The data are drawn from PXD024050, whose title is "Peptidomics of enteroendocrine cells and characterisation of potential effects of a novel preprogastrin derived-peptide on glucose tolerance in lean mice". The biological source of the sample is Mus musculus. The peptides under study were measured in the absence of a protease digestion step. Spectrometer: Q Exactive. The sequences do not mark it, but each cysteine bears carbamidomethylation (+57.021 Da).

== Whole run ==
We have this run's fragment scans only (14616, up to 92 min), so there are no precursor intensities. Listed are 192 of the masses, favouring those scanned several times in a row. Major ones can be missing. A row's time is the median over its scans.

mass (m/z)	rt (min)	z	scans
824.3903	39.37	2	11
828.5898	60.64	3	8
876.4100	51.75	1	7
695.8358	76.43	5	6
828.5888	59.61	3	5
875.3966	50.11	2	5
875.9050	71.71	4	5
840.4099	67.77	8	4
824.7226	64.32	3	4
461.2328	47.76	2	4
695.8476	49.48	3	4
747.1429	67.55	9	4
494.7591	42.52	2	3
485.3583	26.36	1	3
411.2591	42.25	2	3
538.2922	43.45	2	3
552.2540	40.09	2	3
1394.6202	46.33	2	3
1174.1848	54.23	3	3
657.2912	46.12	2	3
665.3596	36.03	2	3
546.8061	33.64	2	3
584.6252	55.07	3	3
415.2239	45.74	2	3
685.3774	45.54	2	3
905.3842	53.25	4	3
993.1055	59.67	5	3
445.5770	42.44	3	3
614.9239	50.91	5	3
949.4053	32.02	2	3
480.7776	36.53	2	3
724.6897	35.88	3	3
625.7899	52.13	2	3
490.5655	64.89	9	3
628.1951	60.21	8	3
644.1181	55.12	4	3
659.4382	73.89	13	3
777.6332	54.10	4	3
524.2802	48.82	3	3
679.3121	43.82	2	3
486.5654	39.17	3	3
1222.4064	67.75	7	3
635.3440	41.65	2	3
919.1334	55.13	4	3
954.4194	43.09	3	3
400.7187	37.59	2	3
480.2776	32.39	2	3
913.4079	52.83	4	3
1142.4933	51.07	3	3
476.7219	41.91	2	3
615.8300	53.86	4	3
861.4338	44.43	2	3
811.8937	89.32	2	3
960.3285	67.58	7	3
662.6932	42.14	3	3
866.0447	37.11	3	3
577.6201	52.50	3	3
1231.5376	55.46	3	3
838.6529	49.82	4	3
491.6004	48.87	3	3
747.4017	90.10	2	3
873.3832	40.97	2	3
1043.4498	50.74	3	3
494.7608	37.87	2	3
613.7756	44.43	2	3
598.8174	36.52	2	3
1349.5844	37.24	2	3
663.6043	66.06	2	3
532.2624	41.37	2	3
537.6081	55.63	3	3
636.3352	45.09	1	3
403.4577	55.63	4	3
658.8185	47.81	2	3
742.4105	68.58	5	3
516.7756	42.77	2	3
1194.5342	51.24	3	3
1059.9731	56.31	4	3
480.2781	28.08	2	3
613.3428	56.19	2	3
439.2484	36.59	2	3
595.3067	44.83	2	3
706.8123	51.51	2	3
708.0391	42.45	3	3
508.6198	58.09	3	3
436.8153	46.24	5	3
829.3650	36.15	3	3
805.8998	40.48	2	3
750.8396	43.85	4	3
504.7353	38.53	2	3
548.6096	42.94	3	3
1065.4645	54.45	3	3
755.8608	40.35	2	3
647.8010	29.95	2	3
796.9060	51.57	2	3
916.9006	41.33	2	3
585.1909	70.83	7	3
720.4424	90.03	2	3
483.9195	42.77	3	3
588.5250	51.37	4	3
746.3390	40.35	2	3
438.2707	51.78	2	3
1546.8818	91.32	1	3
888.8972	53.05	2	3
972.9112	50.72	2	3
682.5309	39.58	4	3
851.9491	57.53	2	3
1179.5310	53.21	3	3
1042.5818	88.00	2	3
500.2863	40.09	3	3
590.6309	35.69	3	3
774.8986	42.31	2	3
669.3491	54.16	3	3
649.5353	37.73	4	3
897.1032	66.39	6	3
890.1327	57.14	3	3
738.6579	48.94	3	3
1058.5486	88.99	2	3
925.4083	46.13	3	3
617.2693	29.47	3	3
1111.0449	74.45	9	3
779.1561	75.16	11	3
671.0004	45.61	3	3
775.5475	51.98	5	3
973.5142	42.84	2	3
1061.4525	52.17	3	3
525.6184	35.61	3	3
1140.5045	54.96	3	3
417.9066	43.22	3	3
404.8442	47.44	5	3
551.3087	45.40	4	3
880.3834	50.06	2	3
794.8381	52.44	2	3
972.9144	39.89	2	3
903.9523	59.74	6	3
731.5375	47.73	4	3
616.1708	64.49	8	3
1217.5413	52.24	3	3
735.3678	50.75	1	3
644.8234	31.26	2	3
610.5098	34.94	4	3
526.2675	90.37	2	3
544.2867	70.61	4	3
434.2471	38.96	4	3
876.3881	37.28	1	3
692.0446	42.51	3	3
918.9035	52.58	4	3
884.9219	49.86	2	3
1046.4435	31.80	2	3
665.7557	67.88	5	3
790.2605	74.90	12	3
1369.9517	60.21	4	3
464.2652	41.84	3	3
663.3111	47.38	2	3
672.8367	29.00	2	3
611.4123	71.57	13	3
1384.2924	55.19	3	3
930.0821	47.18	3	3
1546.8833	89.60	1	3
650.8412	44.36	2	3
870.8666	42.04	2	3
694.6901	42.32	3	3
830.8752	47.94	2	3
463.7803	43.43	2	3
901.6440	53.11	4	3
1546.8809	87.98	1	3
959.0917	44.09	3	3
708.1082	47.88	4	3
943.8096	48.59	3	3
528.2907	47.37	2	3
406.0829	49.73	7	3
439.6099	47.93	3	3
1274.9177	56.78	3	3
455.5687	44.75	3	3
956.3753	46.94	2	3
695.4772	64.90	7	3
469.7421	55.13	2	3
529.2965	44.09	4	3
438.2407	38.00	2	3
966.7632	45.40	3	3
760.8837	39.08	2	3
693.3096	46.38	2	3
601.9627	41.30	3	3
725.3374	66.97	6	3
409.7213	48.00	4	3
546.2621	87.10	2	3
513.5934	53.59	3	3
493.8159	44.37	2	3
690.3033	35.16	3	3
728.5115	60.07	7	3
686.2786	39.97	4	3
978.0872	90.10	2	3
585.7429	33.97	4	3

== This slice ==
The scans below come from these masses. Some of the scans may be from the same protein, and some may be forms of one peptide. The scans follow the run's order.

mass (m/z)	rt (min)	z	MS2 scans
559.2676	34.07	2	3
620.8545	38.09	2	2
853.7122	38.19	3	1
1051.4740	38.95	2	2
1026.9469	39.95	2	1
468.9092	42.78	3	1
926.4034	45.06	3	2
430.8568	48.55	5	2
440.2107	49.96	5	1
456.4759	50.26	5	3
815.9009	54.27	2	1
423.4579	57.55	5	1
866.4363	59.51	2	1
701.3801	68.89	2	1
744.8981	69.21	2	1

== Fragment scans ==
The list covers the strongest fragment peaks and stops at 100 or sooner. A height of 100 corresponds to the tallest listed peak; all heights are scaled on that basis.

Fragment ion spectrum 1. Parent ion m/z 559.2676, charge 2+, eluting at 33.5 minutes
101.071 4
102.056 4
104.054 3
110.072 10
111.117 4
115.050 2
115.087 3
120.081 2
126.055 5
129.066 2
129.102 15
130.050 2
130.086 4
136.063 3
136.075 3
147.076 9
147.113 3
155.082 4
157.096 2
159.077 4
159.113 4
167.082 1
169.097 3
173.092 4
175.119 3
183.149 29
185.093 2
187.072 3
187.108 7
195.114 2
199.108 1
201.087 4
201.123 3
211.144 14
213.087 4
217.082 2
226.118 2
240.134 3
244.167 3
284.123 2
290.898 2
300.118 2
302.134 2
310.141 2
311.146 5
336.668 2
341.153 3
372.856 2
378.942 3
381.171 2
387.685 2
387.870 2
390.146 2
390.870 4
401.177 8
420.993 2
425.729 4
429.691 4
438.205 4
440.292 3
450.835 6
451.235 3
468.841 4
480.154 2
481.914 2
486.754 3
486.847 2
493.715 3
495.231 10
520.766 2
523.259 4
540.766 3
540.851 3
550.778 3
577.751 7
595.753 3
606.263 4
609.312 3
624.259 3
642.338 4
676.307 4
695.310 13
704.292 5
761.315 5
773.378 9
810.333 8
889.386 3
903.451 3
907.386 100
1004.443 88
Matched peaks: [(101.07, "imm Q"), (102.06, "imm E"), (110.07, "imm H"), (129.07, "y(1)-H2O"), (130.05, "y(1)-NH3"), (147.08, "y(1)"), (155.08, "int. GP"), (173.09, "int. AE-CO"), (183.15, "a(2)"), (185.09, "int. PD-CO"), (187.07, "y(2)-NH3"), (195.11, "int. PP"), (201.09, "int. AE"), (211.14, "b(2)"), (213.09, "int. PD"), (284.12, "int. PDA"), (310.14, "int. PPD"), (341.15, "y(3)"), (438.21, "y(4)"), (493.72, "y(10)-H2O^2"), (495.23, "y(5)"), (606.26, "y(6)-H2O"), (695.31, "y(7)"), (810.33, "y(8)"), (889.39, "y(9)-H2O"), (907.39, "y(9)"), (1004.44, "y(10)")]
ID: LPPDAEGPHGQ
Match confidence: 99%

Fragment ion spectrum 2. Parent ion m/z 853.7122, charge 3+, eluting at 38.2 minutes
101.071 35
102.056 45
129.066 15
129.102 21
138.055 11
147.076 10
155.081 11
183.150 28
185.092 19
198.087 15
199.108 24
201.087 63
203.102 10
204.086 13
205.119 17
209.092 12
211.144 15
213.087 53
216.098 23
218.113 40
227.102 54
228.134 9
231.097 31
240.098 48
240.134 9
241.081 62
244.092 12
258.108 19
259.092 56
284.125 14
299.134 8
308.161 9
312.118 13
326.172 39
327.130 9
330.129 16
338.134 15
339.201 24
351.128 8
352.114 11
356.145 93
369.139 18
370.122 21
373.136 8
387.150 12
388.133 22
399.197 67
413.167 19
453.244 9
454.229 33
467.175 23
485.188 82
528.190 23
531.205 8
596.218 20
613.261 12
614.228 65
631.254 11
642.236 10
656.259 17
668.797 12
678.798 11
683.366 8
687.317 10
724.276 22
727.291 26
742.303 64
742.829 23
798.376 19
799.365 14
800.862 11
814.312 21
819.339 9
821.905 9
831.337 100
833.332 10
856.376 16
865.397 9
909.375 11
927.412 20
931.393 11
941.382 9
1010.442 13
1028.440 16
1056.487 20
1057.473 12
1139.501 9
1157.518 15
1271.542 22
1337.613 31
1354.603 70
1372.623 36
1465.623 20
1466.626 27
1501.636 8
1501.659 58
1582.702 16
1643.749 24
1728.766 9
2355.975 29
Matched peaks: [(101.07, "imm Q"), (102.06, "imm E"), (185.09, "a(2)"), (201.09, "y(2)-NH3"), (213.09, "b(2)"), (218.11, "y(2)"), (308.16, "b(3)-H2O"), (326.17, "b(3)"), (330.13, "y(3)-NH3"), (338.13, "int. PEE-H2O"), (339.20, "int. PIQ"), (356.15, "int. PEE"), (369.14, "int. EEQ-H2O"), (370.12, "int. EEE-H2O"), (387.15, "int. EEQ"), (388.13, "int. EEE"), (454.23, "b(4)"), (485.19, "int. PEEE"), (614.23, "int. PEEEE"), (683.37, "b(6)"), (742.83, "b(13)-NH3^2"), (800.86, "b(14)^2"), (814.31, "y(7)-NH3"), (831.34, "y(7)"), (856.38, "b(15)-NH3^2"), (941.38, "y(8)-H2O"), (1056.49, "b(9)"), (1139.50, "b(10)-H2O"), (1157.52, "b(10)"), (1271.54, "y(11)-NH3"), (1354.60, "b(12)-H2O"), (1372.62, "b(12)"), (1501.66, "b(13)"), (1582.70, "b(14)-H2O"), (1728.77, "b(15)")]
ID: DPIQKTDEETNTEVQPEEEEQA
Match confidence: 99%

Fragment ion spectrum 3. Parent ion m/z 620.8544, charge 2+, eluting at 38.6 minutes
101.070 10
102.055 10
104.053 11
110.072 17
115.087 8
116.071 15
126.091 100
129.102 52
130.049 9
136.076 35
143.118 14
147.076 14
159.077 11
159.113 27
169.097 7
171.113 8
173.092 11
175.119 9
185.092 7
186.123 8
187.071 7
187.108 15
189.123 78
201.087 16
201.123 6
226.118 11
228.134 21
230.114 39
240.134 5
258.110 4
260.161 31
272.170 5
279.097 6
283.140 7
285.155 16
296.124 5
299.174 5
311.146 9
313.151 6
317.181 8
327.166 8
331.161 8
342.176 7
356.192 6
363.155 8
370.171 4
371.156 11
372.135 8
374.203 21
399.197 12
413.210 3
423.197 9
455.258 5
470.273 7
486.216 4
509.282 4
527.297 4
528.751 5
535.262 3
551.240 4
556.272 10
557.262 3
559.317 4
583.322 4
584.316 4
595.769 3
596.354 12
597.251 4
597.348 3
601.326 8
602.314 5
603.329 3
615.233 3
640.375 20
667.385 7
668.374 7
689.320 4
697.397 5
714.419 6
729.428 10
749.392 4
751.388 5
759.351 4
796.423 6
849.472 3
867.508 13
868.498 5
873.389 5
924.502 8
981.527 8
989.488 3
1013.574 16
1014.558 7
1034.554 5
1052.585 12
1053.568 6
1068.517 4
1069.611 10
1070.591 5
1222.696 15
Matched peaks: [(101.07, "a(2)"), (171.11, "y(2)-H2O"), (189.12, "y(2)"), (228.13, "b(3)"), (285.16, "int. AVN"), (299.17, "int. AVQ"), (342.18, "b(4)"), (356.19, "y(4)-H2O"), (374.20, "y(4)"), (601.33, "y(7)"), (640.38, "b(7)"), (697.40, "b(8)"), (729.43, "y(8)"), (867.51, "b(10)"), (1013.57, "y(11)"), (1052.59, "b(12)")]
ID: GAVNVAKGAVQGGL
Match confidence: 80%
Runners-up: GAVNVAKGAVGQGL (15%)
Two adjacent residues could be the other way round.

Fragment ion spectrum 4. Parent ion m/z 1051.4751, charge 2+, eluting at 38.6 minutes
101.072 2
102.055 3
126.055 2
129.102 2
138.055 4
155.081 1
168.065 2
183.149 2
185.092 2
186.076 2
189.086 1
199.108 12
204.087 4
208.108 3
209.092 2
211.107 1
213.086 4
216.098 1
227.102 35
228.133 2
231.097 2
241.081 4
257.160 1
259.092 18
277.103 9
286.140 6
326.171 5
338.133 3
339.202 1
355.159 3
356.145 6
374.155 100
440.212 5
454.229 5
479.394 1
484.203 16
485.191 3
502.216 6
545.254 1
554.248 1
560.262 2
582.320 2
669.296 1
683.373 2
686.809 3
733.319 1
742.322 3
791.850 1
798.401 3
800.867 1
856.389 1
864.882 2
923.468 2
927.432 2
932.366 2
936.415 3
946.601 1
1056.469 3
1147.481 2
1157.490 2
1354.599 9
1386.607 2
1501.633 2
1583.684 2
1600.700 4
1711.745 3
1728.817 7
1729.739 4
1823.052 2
Against scan 2, the neutral mass is about 457.18 Da lighter. Recurring here: scan 2's b(2), b(3), b(4), b(6), b(9) and b(14)^2. Shifted by that mass: that scan's y(7) to 374.16 (y(3) here).
Matched peaks: [(101.07, "imm Q"), (102.06, "imm E"), (185.09, "a(2)"), (199.11, "int. PE-CO"), (209.09, "int. PE-H2O"), (213.09, "b(2)"), (216.10, "int. TN"), (227.10, "int. PE"), (228.13, "int. VQ"), (231.10, "int. ET"), (257.16, "int. QK"), (259.09, "y(2)-H2O"), (277.10, "y(2)"), (326.17, "b(3)"), (339.20, "int. PIQ"), (355.16, "int. QPE"), (356.15, "y(3)-H2O"), (374.16, "y(3)"), (454.23, "b(4)"), (484.20, "y(4)-H2O"), (485.19, "y(4)-NH3"), (502.22, "y(4)"), (582.32, "b(5)"), (683.37, "b(6)"), (686.81, "b(12)^2"), (742.32, "b(13)-H2O^2"), (791.85, "b(14)-H2O^2"), (798.40, "b(7)"), (800.87, "b(14)^2"), (856.39, "b(15)-NH3^2"), (927.43, "b(8)"), (936.42, "y(16)-H2O^2"), (1056.47, "b(9)"), (1157.49, "y(10)-H2O"), (1354.60, "b(12)-H2O"), (1583.68, "b(14)-NH3"), (1711.75, "b(15)-NH3"), (1728.82, "b(15)")]
ID: DPIQKTDEETNTEVQPEE
Match confidence: 99%

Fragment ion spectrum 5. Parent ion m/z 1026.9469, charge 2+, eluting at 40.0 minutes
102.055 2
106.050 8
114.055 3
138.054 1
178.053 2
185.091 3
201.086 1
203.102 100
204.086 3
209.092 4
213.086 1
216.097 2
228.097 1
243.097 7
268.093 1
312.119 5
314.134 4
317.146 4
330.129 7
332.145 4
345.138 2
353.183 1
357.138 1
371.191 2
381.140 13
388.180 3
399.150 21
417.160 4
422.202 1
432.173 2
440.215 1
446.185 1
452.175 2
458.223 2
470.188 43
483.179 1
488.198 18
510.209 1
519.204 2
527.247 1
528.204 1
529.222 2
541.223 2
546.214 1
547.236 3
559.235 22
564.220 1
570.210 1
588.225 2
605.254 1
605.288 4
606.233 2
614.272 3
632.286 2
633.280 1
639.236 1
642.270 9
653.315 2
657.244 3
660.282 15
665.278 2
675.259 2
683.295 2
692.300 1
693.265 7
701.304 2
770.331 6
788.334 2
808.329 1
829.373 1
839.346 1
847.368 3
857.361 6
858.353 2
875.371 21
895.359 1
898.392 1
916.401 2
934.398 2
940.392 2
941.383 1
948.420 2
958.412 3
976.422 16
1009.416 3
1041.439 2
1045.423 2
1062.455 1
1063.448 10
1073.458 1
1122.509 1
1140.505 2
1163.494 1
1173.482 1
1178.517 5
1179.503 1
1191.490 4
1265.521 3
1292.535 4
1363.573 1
Matched peaks: [(102.06, "imm E"), (106.05, "y(1)"), (114.06, "b(1)"), (185.09, "y(2)-H2O"), (201.09, "int. AE"), (203.10, "y(2)"), (216.10, "int. QS"), (243.10, "b(2)"), (312.12, "b(3)-H2O"), (314.13, "y(3)-H2O"), (317.15, "int. TQS"), (330.13, "b(3)"), (332.15, "y(3)"), (345.14, "int. SGAE"), (371.19, "int. SPSV"), (388.18, "int. ATQS"), (399.15, "b(4)-H2O"), (417.16, "b(4)"), (458.22, "int. PSVSS"), (470.19, "b(5)-H2O"), (488.20, "b(5)"), (529.22, "y(6)-H2O"), (541.22, "b(6)-H2O"), (547.24, "y(6)"), (559.24, "b(6)"), (632.29, "a(7)"), (642.27, "b(7)-H2O"), (660.28, "b(7)"), (770.33, "b(8)-H2O"), (788.33, "b(8)"), (808.33, "y(9)"), (857.36, "b(9)-H2O"), (858.35, "b(9)-NH3"), (875.37, "b(9)"), (895.36, "y(10)"), (976.42, "y(11)-H2O"), (1041.44, "b(11)-H2O"), (1063.45, "y(12)-H2O"), (1140.51, "b(12)-H2O"), (1178.52, "y(13)")]
ID: [Acetyl]-AESSAATQSPSVSSSSSGAEPS
Match confidence: 99%

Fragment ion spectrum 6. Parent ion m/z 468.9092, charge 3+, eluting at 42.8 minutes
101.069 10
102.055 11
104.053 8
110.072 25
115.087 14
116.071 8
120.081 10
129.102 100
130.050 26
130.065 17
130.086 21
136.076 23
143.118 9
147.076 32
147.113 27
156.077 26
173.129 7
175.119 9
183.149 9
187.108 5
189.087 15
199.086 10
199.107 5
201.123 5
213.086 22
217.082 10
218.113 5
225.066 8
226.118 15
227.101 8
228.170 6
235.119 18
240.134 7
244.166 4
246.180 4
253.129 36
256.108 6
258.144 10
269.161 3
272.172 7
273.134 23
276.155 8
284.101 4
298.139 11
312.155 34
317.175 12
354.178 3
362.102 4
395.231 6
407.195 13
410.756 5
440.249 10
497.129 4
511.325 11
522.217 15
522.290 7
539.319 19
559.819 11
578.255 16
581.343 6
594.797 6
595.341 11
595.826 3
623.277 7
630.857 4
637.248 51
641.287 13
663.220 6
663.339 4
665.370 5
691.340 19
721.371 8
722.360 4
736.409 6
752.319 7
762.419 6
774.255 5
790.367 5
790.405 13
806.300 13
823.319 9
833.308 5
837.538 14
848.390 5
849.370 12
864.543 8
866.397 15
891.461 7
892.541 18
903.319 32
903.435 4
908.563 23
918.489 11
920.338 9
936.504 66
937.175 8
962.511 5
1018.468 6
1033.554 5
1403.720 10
Matched peaks: [(102.06, "imm E"), (110.07, "imm H"), (156.08, "y(1)"), (228.17, "b(2)"), (235.12, "y(2)-H2O"), (253.13, "y(2)"), (354.18, "y(3)"), (440.25, "b(4)"), (511.33, "a(5)"), (522.29, "b(5)-NH3"), (539.32, "b(5)"), (623.28, "y(6)-H2O"), (641.29, "y(6)"), (752.32, "y(7)-NH3"), (848.39, "y(8)-H2O"), (849.37, "y(8)-NH3"), (866.40, "y(8)")]
ID: KVPDVPQGTETPH
Match confidence: 90%

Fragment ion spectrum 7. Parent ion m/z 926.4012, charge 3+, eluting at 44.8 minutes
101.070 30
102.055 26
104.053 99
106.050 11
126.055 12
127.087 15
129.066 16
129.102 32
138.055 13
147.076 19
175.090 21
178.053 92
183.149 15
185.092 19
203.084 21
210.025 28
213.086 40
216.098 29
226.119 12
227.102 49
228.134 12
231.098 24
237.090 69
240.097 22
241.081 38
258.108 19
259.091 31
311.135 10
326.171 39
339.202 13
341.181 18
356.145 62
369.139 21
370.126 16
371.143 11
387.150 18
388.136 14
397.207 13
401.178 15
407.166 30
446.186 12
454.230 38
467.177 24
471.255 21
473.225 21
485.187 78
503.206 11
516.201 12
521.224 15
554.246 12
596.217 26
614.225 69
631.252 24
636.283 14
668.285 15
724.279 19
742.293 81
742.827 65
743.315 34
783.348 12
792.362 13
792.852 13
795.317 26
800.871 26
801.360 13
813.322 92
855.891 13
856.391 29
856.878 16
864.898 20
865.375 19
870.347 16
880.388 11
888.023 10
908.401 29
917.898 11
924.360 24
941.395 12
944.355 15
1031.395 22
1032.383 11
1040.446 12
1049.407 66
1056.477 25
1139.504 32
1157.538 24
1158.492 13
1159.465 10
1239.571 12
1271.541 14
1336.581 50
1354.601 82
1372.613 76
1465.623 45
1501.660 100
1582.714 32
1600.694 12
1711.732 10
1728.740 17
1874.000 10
Relative to scan 2, the neutral mass is about 218.07 Da heavier. Shared peaks include scan 2's b(2), b(3), b(4), b(9), b(10), b(12), b(13) and b(14)^2. Moved by the same mass: scan 2's y(7) to 1049.41 (y(9) here).
Matched peaks: [(101.07, "imm Q"), (102.06, "imm E"), (104.05, "imm M"), (106.05, "y(1)"), (185.09, "a(2)"), (213.09, "b(2)"), (237.09, "y(2)"), (326.17, "b(3)"), (339.20, "int. PIQ"), (356.15, "int. PEE"), (369.14, "int. EEQ-H2O"), (370.13, "int. EEE-H2O"), (387.15, "int. EEQ"), (388.14, "int. EEE"), (446.19, "int. ETNT"), (454.23, "b(4)"), (485.19, "int. PEEE"), (614.23, "int. PEEEE"), (636.28, "b(11)^2"), (742.83, "b(13)-NH3^2"), (792.36, "b(14)-NH3^2"), (800.87, "b(14)^2"), (855.89, "b(15)-H2O^2"), (856.39, "b(15)-NH3^2"), (864.90, "b(15)^2"), (1031.40, "y(9)-H2O"), (1032.38, "y(9)-NH3"), (1049.41, "y(9)"), (1056.48, "b(9)"), (1157.54, "b(10)"), (1159.47, "y(10)-H2O"), (1336.58, "b(23)^2"), (1354.60, "b(12)-H2O"), (1372.61, "b(12)"), (1501.66, "b(13)"), (1582.71, "b(14)-H2O")]
ID: DPIQKTDEETNTEVQPEEEEQAMS
Match confidence: 99%

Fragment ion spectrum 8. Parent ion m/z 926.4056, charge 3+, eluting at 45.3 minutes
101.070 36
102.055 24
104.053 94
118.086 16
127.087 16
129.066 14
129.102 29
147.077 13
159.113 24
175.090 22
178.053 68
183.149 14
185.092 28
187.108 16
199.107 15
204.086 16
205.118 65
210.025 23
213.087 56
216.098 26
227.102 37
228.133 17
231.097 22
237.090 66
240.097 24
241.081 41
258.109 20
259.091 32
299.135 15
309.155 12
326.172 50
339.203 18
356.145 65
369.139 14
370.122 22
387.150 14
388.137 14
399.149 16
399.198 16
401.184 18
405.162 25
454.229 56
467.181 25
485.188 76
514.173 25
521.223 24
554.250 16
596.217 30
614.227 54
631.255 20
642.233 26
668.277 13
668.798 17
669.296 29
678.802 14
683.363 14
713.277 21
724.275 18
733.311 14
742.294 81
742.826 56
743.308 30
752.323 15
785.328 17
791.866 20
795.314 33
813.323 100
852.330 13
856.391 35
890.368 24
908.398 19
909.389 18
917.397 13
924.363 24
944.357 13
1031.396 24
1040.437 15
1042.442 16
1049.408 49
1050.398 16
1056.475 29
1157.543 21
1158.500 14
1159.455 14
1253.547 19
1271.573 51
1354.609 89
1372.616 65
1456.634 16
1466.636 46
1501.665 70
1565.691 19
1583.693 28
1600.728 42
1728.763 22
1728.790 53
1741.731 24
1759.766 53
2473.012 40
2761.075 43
Same precursor as scan 7. Shared peaks include scan 7's b(2), b(3), b(4), b(9), b(12), b(13), y(2) and y(9).
Matched peaks: [(101.07, "imm Q"), (102.06, "imm E"), (104.05, "imm M"), (185.09, "a(2)"), (213.09, "b(2)"), (237.09, "y(2)"), (326.17, "b(3)"), (339.20, "int. PIQ"), (356.15, "int. PEE"), (369.14, "int. EEQ-H2O"), (370.12, "int. EEE-H2O"), (387.15, "int. EEQ"), (388.14, "int. EEE"), (454.23, "b(4)"), (485.19, "int. PEEE"), (614.23, "int. PEEEE"), (742.83, "b(13)-NH3^2"), (791.87, "b(14)-H2O^2"), (856.39, "b(15)-NH3^2"), (1031.40, "y(9)-H2O"), (1049.41, "y(9)"), (1056.48, "b(9)"), (1159.46, "y(10)-H2O"), (1271.57, "b(11)"), (1354.61, "b(12)-H2O"), (1372.62, "b(12)"), (1501.67, "b(13)"), (1583.69, "b(14)-NH3"), (1600.73, "b(14)"), (1728.79, "b(15)")]
ID: DPIQKTDEETNTEVQPEEEEQAMS
Match confidence: 99%

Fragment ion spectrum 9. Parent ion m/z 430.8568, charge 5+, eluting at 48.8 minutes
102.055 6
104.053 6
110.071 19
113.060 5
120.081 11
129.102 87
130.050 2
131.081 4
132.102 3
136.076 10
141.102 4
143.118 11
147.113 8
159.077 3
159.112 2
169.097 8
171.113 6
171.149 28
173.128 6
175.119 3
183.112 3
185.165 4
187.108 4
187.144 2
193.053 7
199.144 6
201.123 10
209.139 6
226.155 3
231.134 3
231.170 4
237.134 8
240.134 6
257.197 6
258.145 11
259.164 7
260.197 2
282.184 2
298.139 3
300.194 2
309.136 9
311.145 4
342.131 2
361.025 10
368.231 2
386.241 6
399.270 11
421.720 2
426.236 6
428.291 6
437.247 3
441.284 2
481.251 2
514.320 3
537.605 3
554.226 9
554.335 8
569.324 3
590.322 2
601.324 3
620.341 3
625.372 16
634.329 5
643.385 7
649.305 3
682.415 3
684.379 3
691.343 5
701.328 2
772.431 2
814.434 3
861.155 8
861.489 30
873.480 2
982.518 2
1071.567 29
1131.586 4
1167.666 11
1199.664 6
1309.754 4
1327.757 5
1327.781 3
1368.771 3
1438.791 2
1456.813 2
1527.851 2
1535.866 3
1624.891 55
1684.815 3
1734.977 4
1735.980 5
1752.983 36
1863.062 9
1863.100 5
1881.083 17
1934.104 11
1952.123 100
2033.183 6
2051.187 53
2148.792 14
Matched peaks: [(102.06, "imm E"), (141.10, "int. PA-CO"), (143.12, "int. VA-CO"), (169.10, "int. PA"), (171.11, "int. VA"), (171.15, "a(2)"), (199.14, "b(2)"), (226.16, "int. KP"), (240.13, "y(3)-H2O"), (257.20, "int. KK"), (258.15, "y(3)"), (298.14, "int. PAE"), (368.23, "y(4)-H2O"), (386.24, "y(4)"), (426.24, "int. KPAE"), (625.37, "y(6)-H2O"), (643.39, "y(6)"), (772.43, "y(7)"), (873.48, "y(8)"), (1071.57, "y(10)"), (1199.66, "y(11)"), (1309.75, "y(12)-H2O"), (1327.76, "y(12)"), (1438.79, "y(13)-H2O"), (1456.81, "y(13)"), (1527.85, "y(14)"), (1624.89, "y(15)"), (1734.98, "y(16)-H2O"), (1735.98, "y(16)-NH3"), (1752.98, "y(16)"), (1863.06, "y(17)-H2O"), (1881.08, "y(17)"), (1934.10, "y(18)-H2O"), (1952.12, "y(18)"), (2033.18, "y(19)-H2O"), (2051.19, "y(19)")]
ID: VVAKKPAEKKPTTEEKKPAA
Match confidence: 99%

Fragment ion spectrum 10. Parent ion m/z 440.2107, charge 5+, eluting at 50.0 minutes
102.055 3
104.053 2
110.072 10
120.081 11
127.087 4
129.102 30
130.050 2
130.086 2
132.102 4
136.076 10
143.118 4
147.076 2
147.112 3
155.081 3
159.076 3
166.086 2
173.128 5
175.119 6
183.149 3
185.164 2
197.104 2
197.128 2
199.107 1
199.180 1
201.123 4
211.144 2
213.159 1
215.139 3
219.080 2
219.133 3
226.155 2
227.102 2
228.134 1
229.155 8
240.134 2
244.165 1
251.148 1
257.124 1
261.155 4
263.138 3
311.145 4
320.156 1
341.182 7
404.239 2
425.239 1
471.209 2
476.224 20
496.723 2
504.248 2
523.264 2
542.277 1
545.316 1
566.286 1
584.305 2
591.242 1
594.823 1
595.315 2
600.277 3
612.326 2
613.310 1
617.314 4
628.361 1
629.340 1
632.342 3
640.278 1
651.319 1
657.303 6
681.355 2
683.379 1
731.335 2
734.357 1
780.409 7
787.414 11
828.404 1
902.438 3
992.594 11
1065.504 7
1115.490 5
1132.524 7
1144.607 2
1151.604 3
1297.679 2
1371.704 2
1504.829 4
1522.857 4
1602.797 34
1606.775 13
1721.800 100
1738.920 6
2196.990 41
Matched peaks: [(120.08, "imm F"), (136.08, "imm Y"), (175.12, "y(1)"), (197.10, "b(2)-NH3"), (228.13, "int. GIG"), (476.22, "b(4)"), (542.28, "y(5)-H2O"), (600.28, "y(6)-NH3"), (617.31, "y(6)"), (787.41, "y(8)"), (902.44, "y(9)"), (1065.50, "y(10)"), (1115.49, "b(10)-NH3"), (1132.52, "b(10)"), (1606.78, "y(15)"), (1721.80, "y(16)")]
ID: GRFDDRGRGDYDGIGGRGDR
Match confidence: 90%

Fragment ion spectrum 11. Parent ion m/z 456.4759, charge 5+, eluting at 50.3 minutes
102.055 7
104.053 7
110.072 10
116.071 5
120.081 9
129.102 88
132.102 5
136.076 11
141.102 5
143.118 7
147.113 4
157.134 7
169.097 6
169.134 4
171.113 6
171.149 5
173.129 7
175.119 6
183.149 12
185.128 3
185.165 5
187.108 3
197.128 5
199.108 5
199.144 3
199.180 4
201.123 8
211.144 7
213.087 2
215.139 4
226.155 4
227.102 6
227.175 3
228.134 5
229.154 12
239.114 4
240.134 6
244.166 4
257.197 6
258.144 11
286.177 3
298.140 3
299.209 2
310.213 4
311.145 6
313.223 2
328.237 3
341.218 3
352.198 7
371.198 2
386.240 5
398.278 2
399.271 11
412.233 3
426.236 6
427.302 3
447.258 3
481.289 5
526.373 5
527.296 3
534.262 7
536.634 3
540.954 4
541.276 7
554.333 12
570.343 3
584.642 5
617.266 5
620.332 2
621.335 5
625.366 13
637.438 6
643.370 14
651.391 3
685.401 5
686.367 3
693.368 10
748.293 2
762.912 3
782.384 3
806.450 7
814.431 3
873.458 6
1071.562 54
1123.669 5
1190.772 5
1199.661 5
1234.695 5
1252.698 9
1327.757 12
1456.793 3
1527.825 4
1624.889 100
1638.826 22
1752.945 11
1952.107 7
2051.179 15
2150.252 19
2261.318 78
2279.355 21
Relative to scan 9, this peptide measures about 128.10 Da heavier. Recurring here: scan 9's y(10), y(11), y(12), y(13), y(14), y(15), y(18) and y(19).
Matched peaks: [(102.06, "imm E"), (211.14, "b(2)-NH3"), (240.13, "y(3)-H2O"), (258.14, "y(3)"), (298.14, "int. PAE"), (299.21, "int. VAK"), (310.21, "b(3)-NH3"), (386.24, "y(4)"), (398.28, "b(4)"), (426.24, "int. KPAE"), (427.30, "int. VAKK"), (526.37, "b(5)"), (570.34, "p^4"), (625.37, "y(6)-H2O"), (637.44, "b(6)-NH3"), (643.37, "y(6)"), (873.46, "y(8)"), (1071.56, "y(10)"), (1190.77, "b(11)-NH3"), (1199.66, "y(11)"), (1327.76, "y(12)"), (1456.79, "y(13)"), (1527.83, "y(14)"), (1624.89, "y(15)"), (1952.11, "y(18)"), (2051.18, "y(19)"), (2150.25, "y(20)")]
ID: KVVAKKPAEKKPTTEEKKPAA
Match confidence: 99%

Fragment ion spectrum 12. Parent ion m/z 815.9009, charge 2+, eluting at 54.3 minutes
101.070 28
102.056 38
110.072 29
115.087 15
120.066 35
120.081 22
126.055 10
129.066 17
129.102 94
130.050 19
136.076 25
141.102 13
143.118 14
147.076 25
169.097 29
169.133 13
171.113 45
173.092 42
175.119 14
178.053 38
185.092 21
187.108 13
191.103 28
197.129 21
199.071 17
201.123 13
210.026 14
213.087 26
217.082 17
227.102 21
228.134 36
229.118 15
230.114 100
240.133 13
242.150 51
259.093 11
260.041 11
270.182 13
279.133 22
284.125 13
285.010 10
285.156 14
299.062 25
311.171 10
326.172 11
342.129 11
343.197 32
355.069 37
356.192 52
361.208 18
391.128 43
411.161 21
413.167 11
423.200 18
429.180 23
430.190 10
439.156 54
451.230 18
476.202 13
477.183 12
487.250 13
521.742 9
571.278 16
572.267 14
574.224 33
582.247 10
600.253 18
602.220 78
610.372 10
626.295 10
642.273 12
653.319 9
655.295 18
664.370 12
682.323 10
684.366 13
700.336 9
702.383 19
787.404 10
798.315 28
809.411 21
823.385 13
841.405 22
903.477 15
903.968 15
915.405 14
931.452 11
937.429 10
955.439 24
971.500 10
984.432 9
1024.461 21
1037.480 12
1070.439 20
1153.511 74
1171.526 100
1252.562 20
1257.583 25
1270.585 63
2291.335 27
Matched peaks: [(101.07, "a(2)"), (102.06, "y(1)-H2O"), (120.07, "y(1)"), (129.07, "b(2)"), (173.09, "y(2)-H2O"), (191.10, "y(2)"), (230.11, "y(3)-H2O"), (242.15, "b(3)"), (270.18, "int. VLG"), (285.16, "int. GIN"), (343.20, "y(4)-H2O"), (356.19, "b(4)"), (361.21, "y(4)"), (430.19, "int. VNSE"), (841.41, "b(9)"), (937.43, "b(10)-H2O"), (955.44, "b(10)"), (1024.46, "b(11)-H2O"), (1153.51, "b(12)-H2O"), (1171.53, "b(12)"), (1257.58, "y(13)-H2O"), (1270.59, "b(13)")]
ID: AGINPSDSVNSEVLGAT
Match confidence: 99%

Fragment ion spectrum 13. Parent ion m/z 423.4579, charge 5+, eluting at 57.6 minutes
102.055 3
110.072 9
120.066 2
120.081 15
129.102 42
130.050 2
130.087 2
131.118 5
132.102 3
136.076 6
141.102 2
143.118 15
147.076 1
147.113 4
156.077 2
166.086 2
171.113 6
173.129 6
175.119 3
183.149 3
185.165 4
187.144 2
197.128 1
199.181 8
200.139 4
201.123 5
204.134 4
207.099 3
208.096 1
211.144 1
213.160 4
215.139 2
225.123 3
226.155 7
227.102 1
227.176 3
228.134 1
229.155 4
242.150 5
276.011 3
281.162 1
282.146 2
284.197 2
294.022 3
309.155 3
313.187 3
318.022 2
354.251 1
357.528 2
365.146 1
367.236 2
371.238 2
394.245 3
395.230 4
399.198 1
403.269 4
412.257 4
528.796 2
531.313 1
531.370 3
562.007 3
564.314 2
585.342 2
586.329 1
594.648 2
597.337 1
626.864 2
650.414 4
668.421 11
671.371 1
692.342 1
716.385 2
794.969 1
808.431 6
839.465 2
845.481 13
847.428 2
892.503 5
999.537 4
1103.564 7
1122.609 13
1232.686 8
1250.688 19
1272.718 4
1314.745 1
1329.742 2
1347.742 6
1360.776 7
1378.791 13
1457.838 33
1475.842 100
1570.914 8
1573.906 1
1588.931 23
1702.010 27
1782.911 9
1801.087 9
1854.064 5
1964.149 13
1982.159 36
Matched peaks: [(102.06, "imm E"), (110.07, "imm H"), (129.10, "y(1)-H2O"), (130.09, "y(1)-NH3"), (143.12, "int. AV-CO"), (147.11, "y(1)"), (171.11, "int. AV"), (183.15, "int. LP-CO"), (185.17, "int. VL-CO"), (199.18, "int. LL-CO"), (200.14, "int. KA"), (204.13, "y(2)"), (211.14, "int. LP"), (213.16, "int. VL"), (225.12, "b(2)-NH3"), (226.16, "int. PK"), (227.18, "int. LL"), (242.15, "b(2)"), (284.20, "int. AVL"), (313.19, "b(3)"), (354.25, "int. PKK"), (394.25, "b(4)-H2O"), (395.23, "b(4)-NH3"), (403.27, "y(4)"), (412.26, "b(4)"), (531.37, "y(5)"), (668.42, "y(6)"), (671.37, "int. PKKTES"), (794.97, "y(14)^2"), (892.50, "y(8)"), (1122.61, "y(10)"), (1232.69, "y(11)-H2O"), (1250.69, "y(11)"), (1360.78, "y(12)-H2O"), (1378.79, "y(12)"), (1457.84, "y(13)-H2O"), (1475.84, "y(13)"), (1570.91, "y(14)-H2O"), (1588.93, "y(14)"), (1702.01, "y(15)"), (1801.09, "y(16)"), (1982.16, "y(18)-H2O")]
ID: IQAVLLPKKTESHHKAKGK
Match confidence: 99%

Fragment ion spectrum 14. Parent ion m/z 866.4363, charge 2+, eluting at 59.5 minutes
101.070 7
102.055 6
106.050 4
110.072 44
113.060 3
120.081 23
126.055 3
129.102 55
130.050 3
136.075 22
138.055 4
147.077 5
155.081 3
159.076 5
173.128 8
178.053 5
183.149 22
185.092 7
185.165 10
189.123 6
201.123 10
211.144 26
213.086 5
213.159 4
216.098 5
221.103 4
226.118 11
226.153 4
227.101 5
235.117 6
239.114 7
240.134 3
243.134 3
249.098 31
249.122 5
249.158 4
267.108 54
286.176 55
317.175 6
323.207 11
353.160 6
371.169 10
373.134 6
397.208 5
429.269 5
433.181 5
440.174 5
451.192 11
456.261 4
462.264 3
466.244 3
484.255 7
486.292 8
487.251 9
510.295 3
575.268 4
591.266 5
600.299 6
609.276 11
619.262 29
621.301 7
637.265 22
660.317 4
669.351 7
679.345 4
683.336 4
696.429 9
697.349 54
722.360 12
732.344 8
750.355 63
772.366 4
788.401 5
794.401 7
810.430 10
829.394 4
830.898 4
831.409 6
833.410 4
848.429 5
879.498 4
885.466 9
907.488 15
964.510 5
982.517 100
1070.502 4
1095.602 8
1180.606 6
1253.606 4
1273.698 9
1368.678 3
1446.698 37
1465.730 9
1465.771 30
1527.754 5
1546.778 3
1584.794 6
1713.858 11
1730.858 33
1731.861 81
Matched peaks: [(102.06, "a(1)"), (110.07, "imm H"), (130.05, "b(1)"), (159.08, "int. TG"), (183.15, "int. LP-CO"), (185.09, "int. PS"), (189.12, "y(2)"), (211.14, "int. LP"), (226.15, "int. PK"), (227.10, "int. EP"), (235.12, "int. HP"), (239.11, "a(2)"), (249.10, "b(2)-H2O"), (267.11, "b(2)"), (286.18, "y(3)"), (323.21, "int. PPK"), (353.16, "int. PSW-H2O"), (371.17, "int. PSW"), (397.21, "y(4)-H2O"), (433.18, "b(4)-H2O"), (451.19, "b(4)"), (484.26, "int. PSWL"), (600.30, "int. PKSTGE"), (609.28, "a(5)"), (619.26, "b(5)-H2O"), (637.27, "b(5)"), (660.32, "y(7)"), (722.36, "a(6)"), (732.34, "b(6)-H2O"), (750.36, "b(6)"), (829.39, "b(7)-H2O"), (885.47, "y(9)"), (964.51, "y(10)-H2O"), (982.52, "y(10)"), (1095.60, "y(11)"), (1446.70, "b(13)"), (1465.77, "y(14)"), (1731.86, "p")]
ID: [Acetyl]-SHPSWLPPKSTGEPLG
Match confidence: 99%

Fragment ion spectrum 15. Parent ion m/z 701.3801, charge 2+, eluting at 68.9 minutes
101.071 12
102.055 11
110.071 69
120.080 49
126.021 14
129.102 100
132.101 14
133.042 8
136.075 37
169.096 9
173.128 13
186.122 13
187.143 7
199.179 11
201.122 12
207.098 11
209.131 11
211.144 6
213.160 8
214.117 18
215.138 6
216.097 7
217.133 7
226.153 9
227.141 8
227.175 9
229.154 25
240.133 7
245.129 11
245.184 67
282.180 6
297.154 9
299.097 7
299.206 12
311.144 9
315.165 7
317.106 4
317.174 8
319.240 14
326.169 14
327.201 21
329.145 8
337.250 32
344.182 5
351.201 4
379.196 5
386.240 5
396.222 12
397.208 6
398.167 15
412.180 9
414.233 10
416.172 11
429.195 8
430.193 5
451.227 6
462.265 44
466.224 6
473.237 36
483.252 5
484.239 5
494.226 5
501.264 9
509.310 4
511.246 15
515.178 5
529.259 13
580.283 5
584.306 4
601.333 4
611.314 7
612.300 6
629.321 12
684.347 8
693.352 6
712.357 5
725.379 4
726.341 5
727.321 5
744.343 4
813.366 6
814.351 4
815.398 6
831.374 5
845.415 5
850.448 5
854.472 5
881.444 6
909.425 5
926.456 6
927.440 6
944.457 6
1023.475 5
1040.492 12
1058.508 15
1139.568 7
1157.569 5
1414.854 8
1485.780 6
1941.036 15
Matched peaks: [(101.07, "imm Q"), (132.10, "y(1)"), (227.18, "y(2)-H2O"), (245.18, "y(2)"), (329.15, "b(3)"), (398.17, "b(4)-H2O"), (416.17, "b(4)"), (501.26, "a(5)"), (511.25, "b(5)-H2O"), (529.26, "b(5)"), (726.34, "b(7)-H2O"), (727.32, "b(7)-NH3"), (744.34, "b(7)"), (813.37, "b(8)-H2O"), (814.35, "b(8)-NH3"), (831.37, "b(8)"), (926.46, "b(9)-H2O"), (927.44, "b(9)-NH3"), (944.46, "b(9)"), (1040.49, "b(11)-H2O"), (1058.51, "b(11)"), (1139.57, "b(12)-H2O"), (1157.57, "b(12)")]
ID: VDNSISQSIGGVIL
Match confidence: 99%

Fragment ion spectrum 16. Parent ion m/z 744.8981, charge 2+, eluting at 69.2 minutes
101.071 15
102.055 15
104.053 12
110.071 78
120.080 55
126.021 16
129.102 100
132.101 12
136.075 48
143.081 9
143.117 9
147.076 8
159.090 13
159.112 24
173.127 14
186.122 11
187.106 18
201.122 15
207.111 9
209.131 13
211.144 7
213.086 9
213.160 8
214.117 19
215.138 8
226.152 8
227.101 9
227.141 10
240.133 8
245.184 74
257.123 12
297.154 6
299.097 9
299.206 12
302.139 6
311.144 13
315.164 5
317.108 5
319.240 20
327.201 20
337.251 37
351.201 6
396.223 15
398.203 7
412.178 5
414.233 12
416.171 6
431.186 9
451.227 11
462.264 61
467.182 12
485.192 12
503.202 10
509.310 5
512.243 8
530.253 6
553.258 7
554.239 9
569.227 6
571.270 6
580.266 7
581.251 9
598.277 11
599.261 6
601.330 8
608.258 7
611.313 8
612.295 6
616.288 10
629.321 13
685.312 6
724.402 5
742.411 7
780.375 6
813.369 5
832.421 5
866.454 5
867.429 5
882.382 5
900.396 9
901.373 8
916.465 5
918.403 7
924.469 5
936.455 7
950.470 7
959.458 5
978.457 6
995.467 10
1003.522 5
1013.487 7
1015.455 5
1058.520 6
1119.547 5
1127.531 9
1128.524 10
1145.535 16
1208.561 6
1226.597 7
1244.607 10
Relative to scan 15, this peptide measures about 87.04 Da heavier. Shared peaks include scan 15's y(1) and y(2). Shifted by that mass: that scan's b(3) to 416.17 (b(4) here), b(4) to 503.20 (b(5) here), b(5) to 616.29 (b(6) here), b(8) to 918.40 (b(9) here), b(11) to 1145.54 (b(12) here).
Matched peaks: [(101.07, "imm Q"), (132.10, "y(1)"), (159.11, "a(2)"), (187.11, "b(2)"), (214.12, "int. GGV"), (245.18, "y(2)"), (297.15, "int. NSI-H2O"), (299.10, "int. DNS-H2O"), (302.14, "b(3)"), (315.16, "int. NSI"), (317.11, "int. DNS"), (327.20, "int. IGGV"), (416.17, "b(4)"), (485.19, "b(5)-H2O"), (503.20, "b(5)"), (598.28, "b(6)-H2O"), (599.26, "b(6)-NH3"), (616.29, "b(6)"), (685.31, "b(7)-H2O"), (813.37, "b(8)-H2O"), (900.40, "b(9)-H2O"), (901.37, "b(9)-NH3"), (918.40, "b(9)"), (1013.49, "b(10)-H2O"), (1127.53, "b(12)-H2O"), (1128.52, "b(12)-NH3"), (1145.54, "b(12)"), (1226.60, "b(13)-H2O"), (1244.61, "b(13)")]
ID: SVDNSISQSIGGVIL
Match confidence: 99%

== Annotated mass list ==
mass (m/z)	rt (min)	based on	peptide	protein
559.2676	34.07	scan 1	LPPDAEGPHGQ	Cbr1
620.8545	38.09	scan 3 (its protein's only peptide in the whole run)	GAVNVAKGAVQGGL (uncertain)	Plin4, if the peptide is right (rests on one peptide)
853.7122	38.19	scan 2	DPIQKTDEETNTEVQPEEEEQA	Defa40
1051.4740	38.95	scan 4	DPIQKTDEETNTEVQPEE	Defa40
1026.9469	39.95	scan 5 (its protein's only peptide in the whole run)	[Acetyl]-AESSAATQSPSVSSSSSGAEPS	Rtn3 (rests on one peptide)
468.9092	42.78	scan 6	KVPDVPQGTETPH	Misp
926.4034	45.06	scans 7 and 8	DPIQKTDEETNTEVQPEEEEQAMS	Defa40
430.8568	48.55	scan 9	VVAKKPAEKKPTTEEKKPAA	Rpl4
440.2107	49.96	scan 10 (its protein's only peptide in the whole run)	GRFDDRGRGDYDGIGGRGDR	Ddx3x (rests on one peptide)
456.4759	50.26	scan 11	KVVAKKPAEKKPTTEEKKPAA	Rpl4
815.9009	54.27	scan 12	AGINPSDSVNSEVLGAT	Misp
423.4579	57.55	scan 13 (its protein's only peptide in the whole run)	IQAVLLPKKTESHHKAKGK	H2ac4 (or a close relative) (rests on one peptide)
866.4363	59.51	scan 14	[Acetyl]-SHPSWLPPKSTGEPLG	Lpp
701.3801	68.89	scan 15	VDNSISQSIGGVIL	Aldob
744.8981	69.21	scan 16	SVDNSISQSIGGVIL	Aldob

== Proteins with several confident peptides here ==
- Scans 2, 4, 7 and 8: 3 peptides of Defensin, alpha, 40 (Defa40, L7N231). These scans cover residues 20-43 of its 93 residues.
- Scans 6 and 12: 2 peptides of Mitotic interactor and substrate of PLK1 (Misp, Q9D279). These scans cover residues 478-490 and 608-624 of its 648 residues.
- Scans 9 and 11: 2 peptides of Large ribosomal subunit protein uL4 (Rpl4, Q9D8E6). These scans cover residues 399-419 of its 419 residues.
- Scans 15 and 16: 2 peptides of Fructose-bisphosphate aldolase B (Aldob, Q91Y97). These scans cover residues 65-79 of its 364 residues.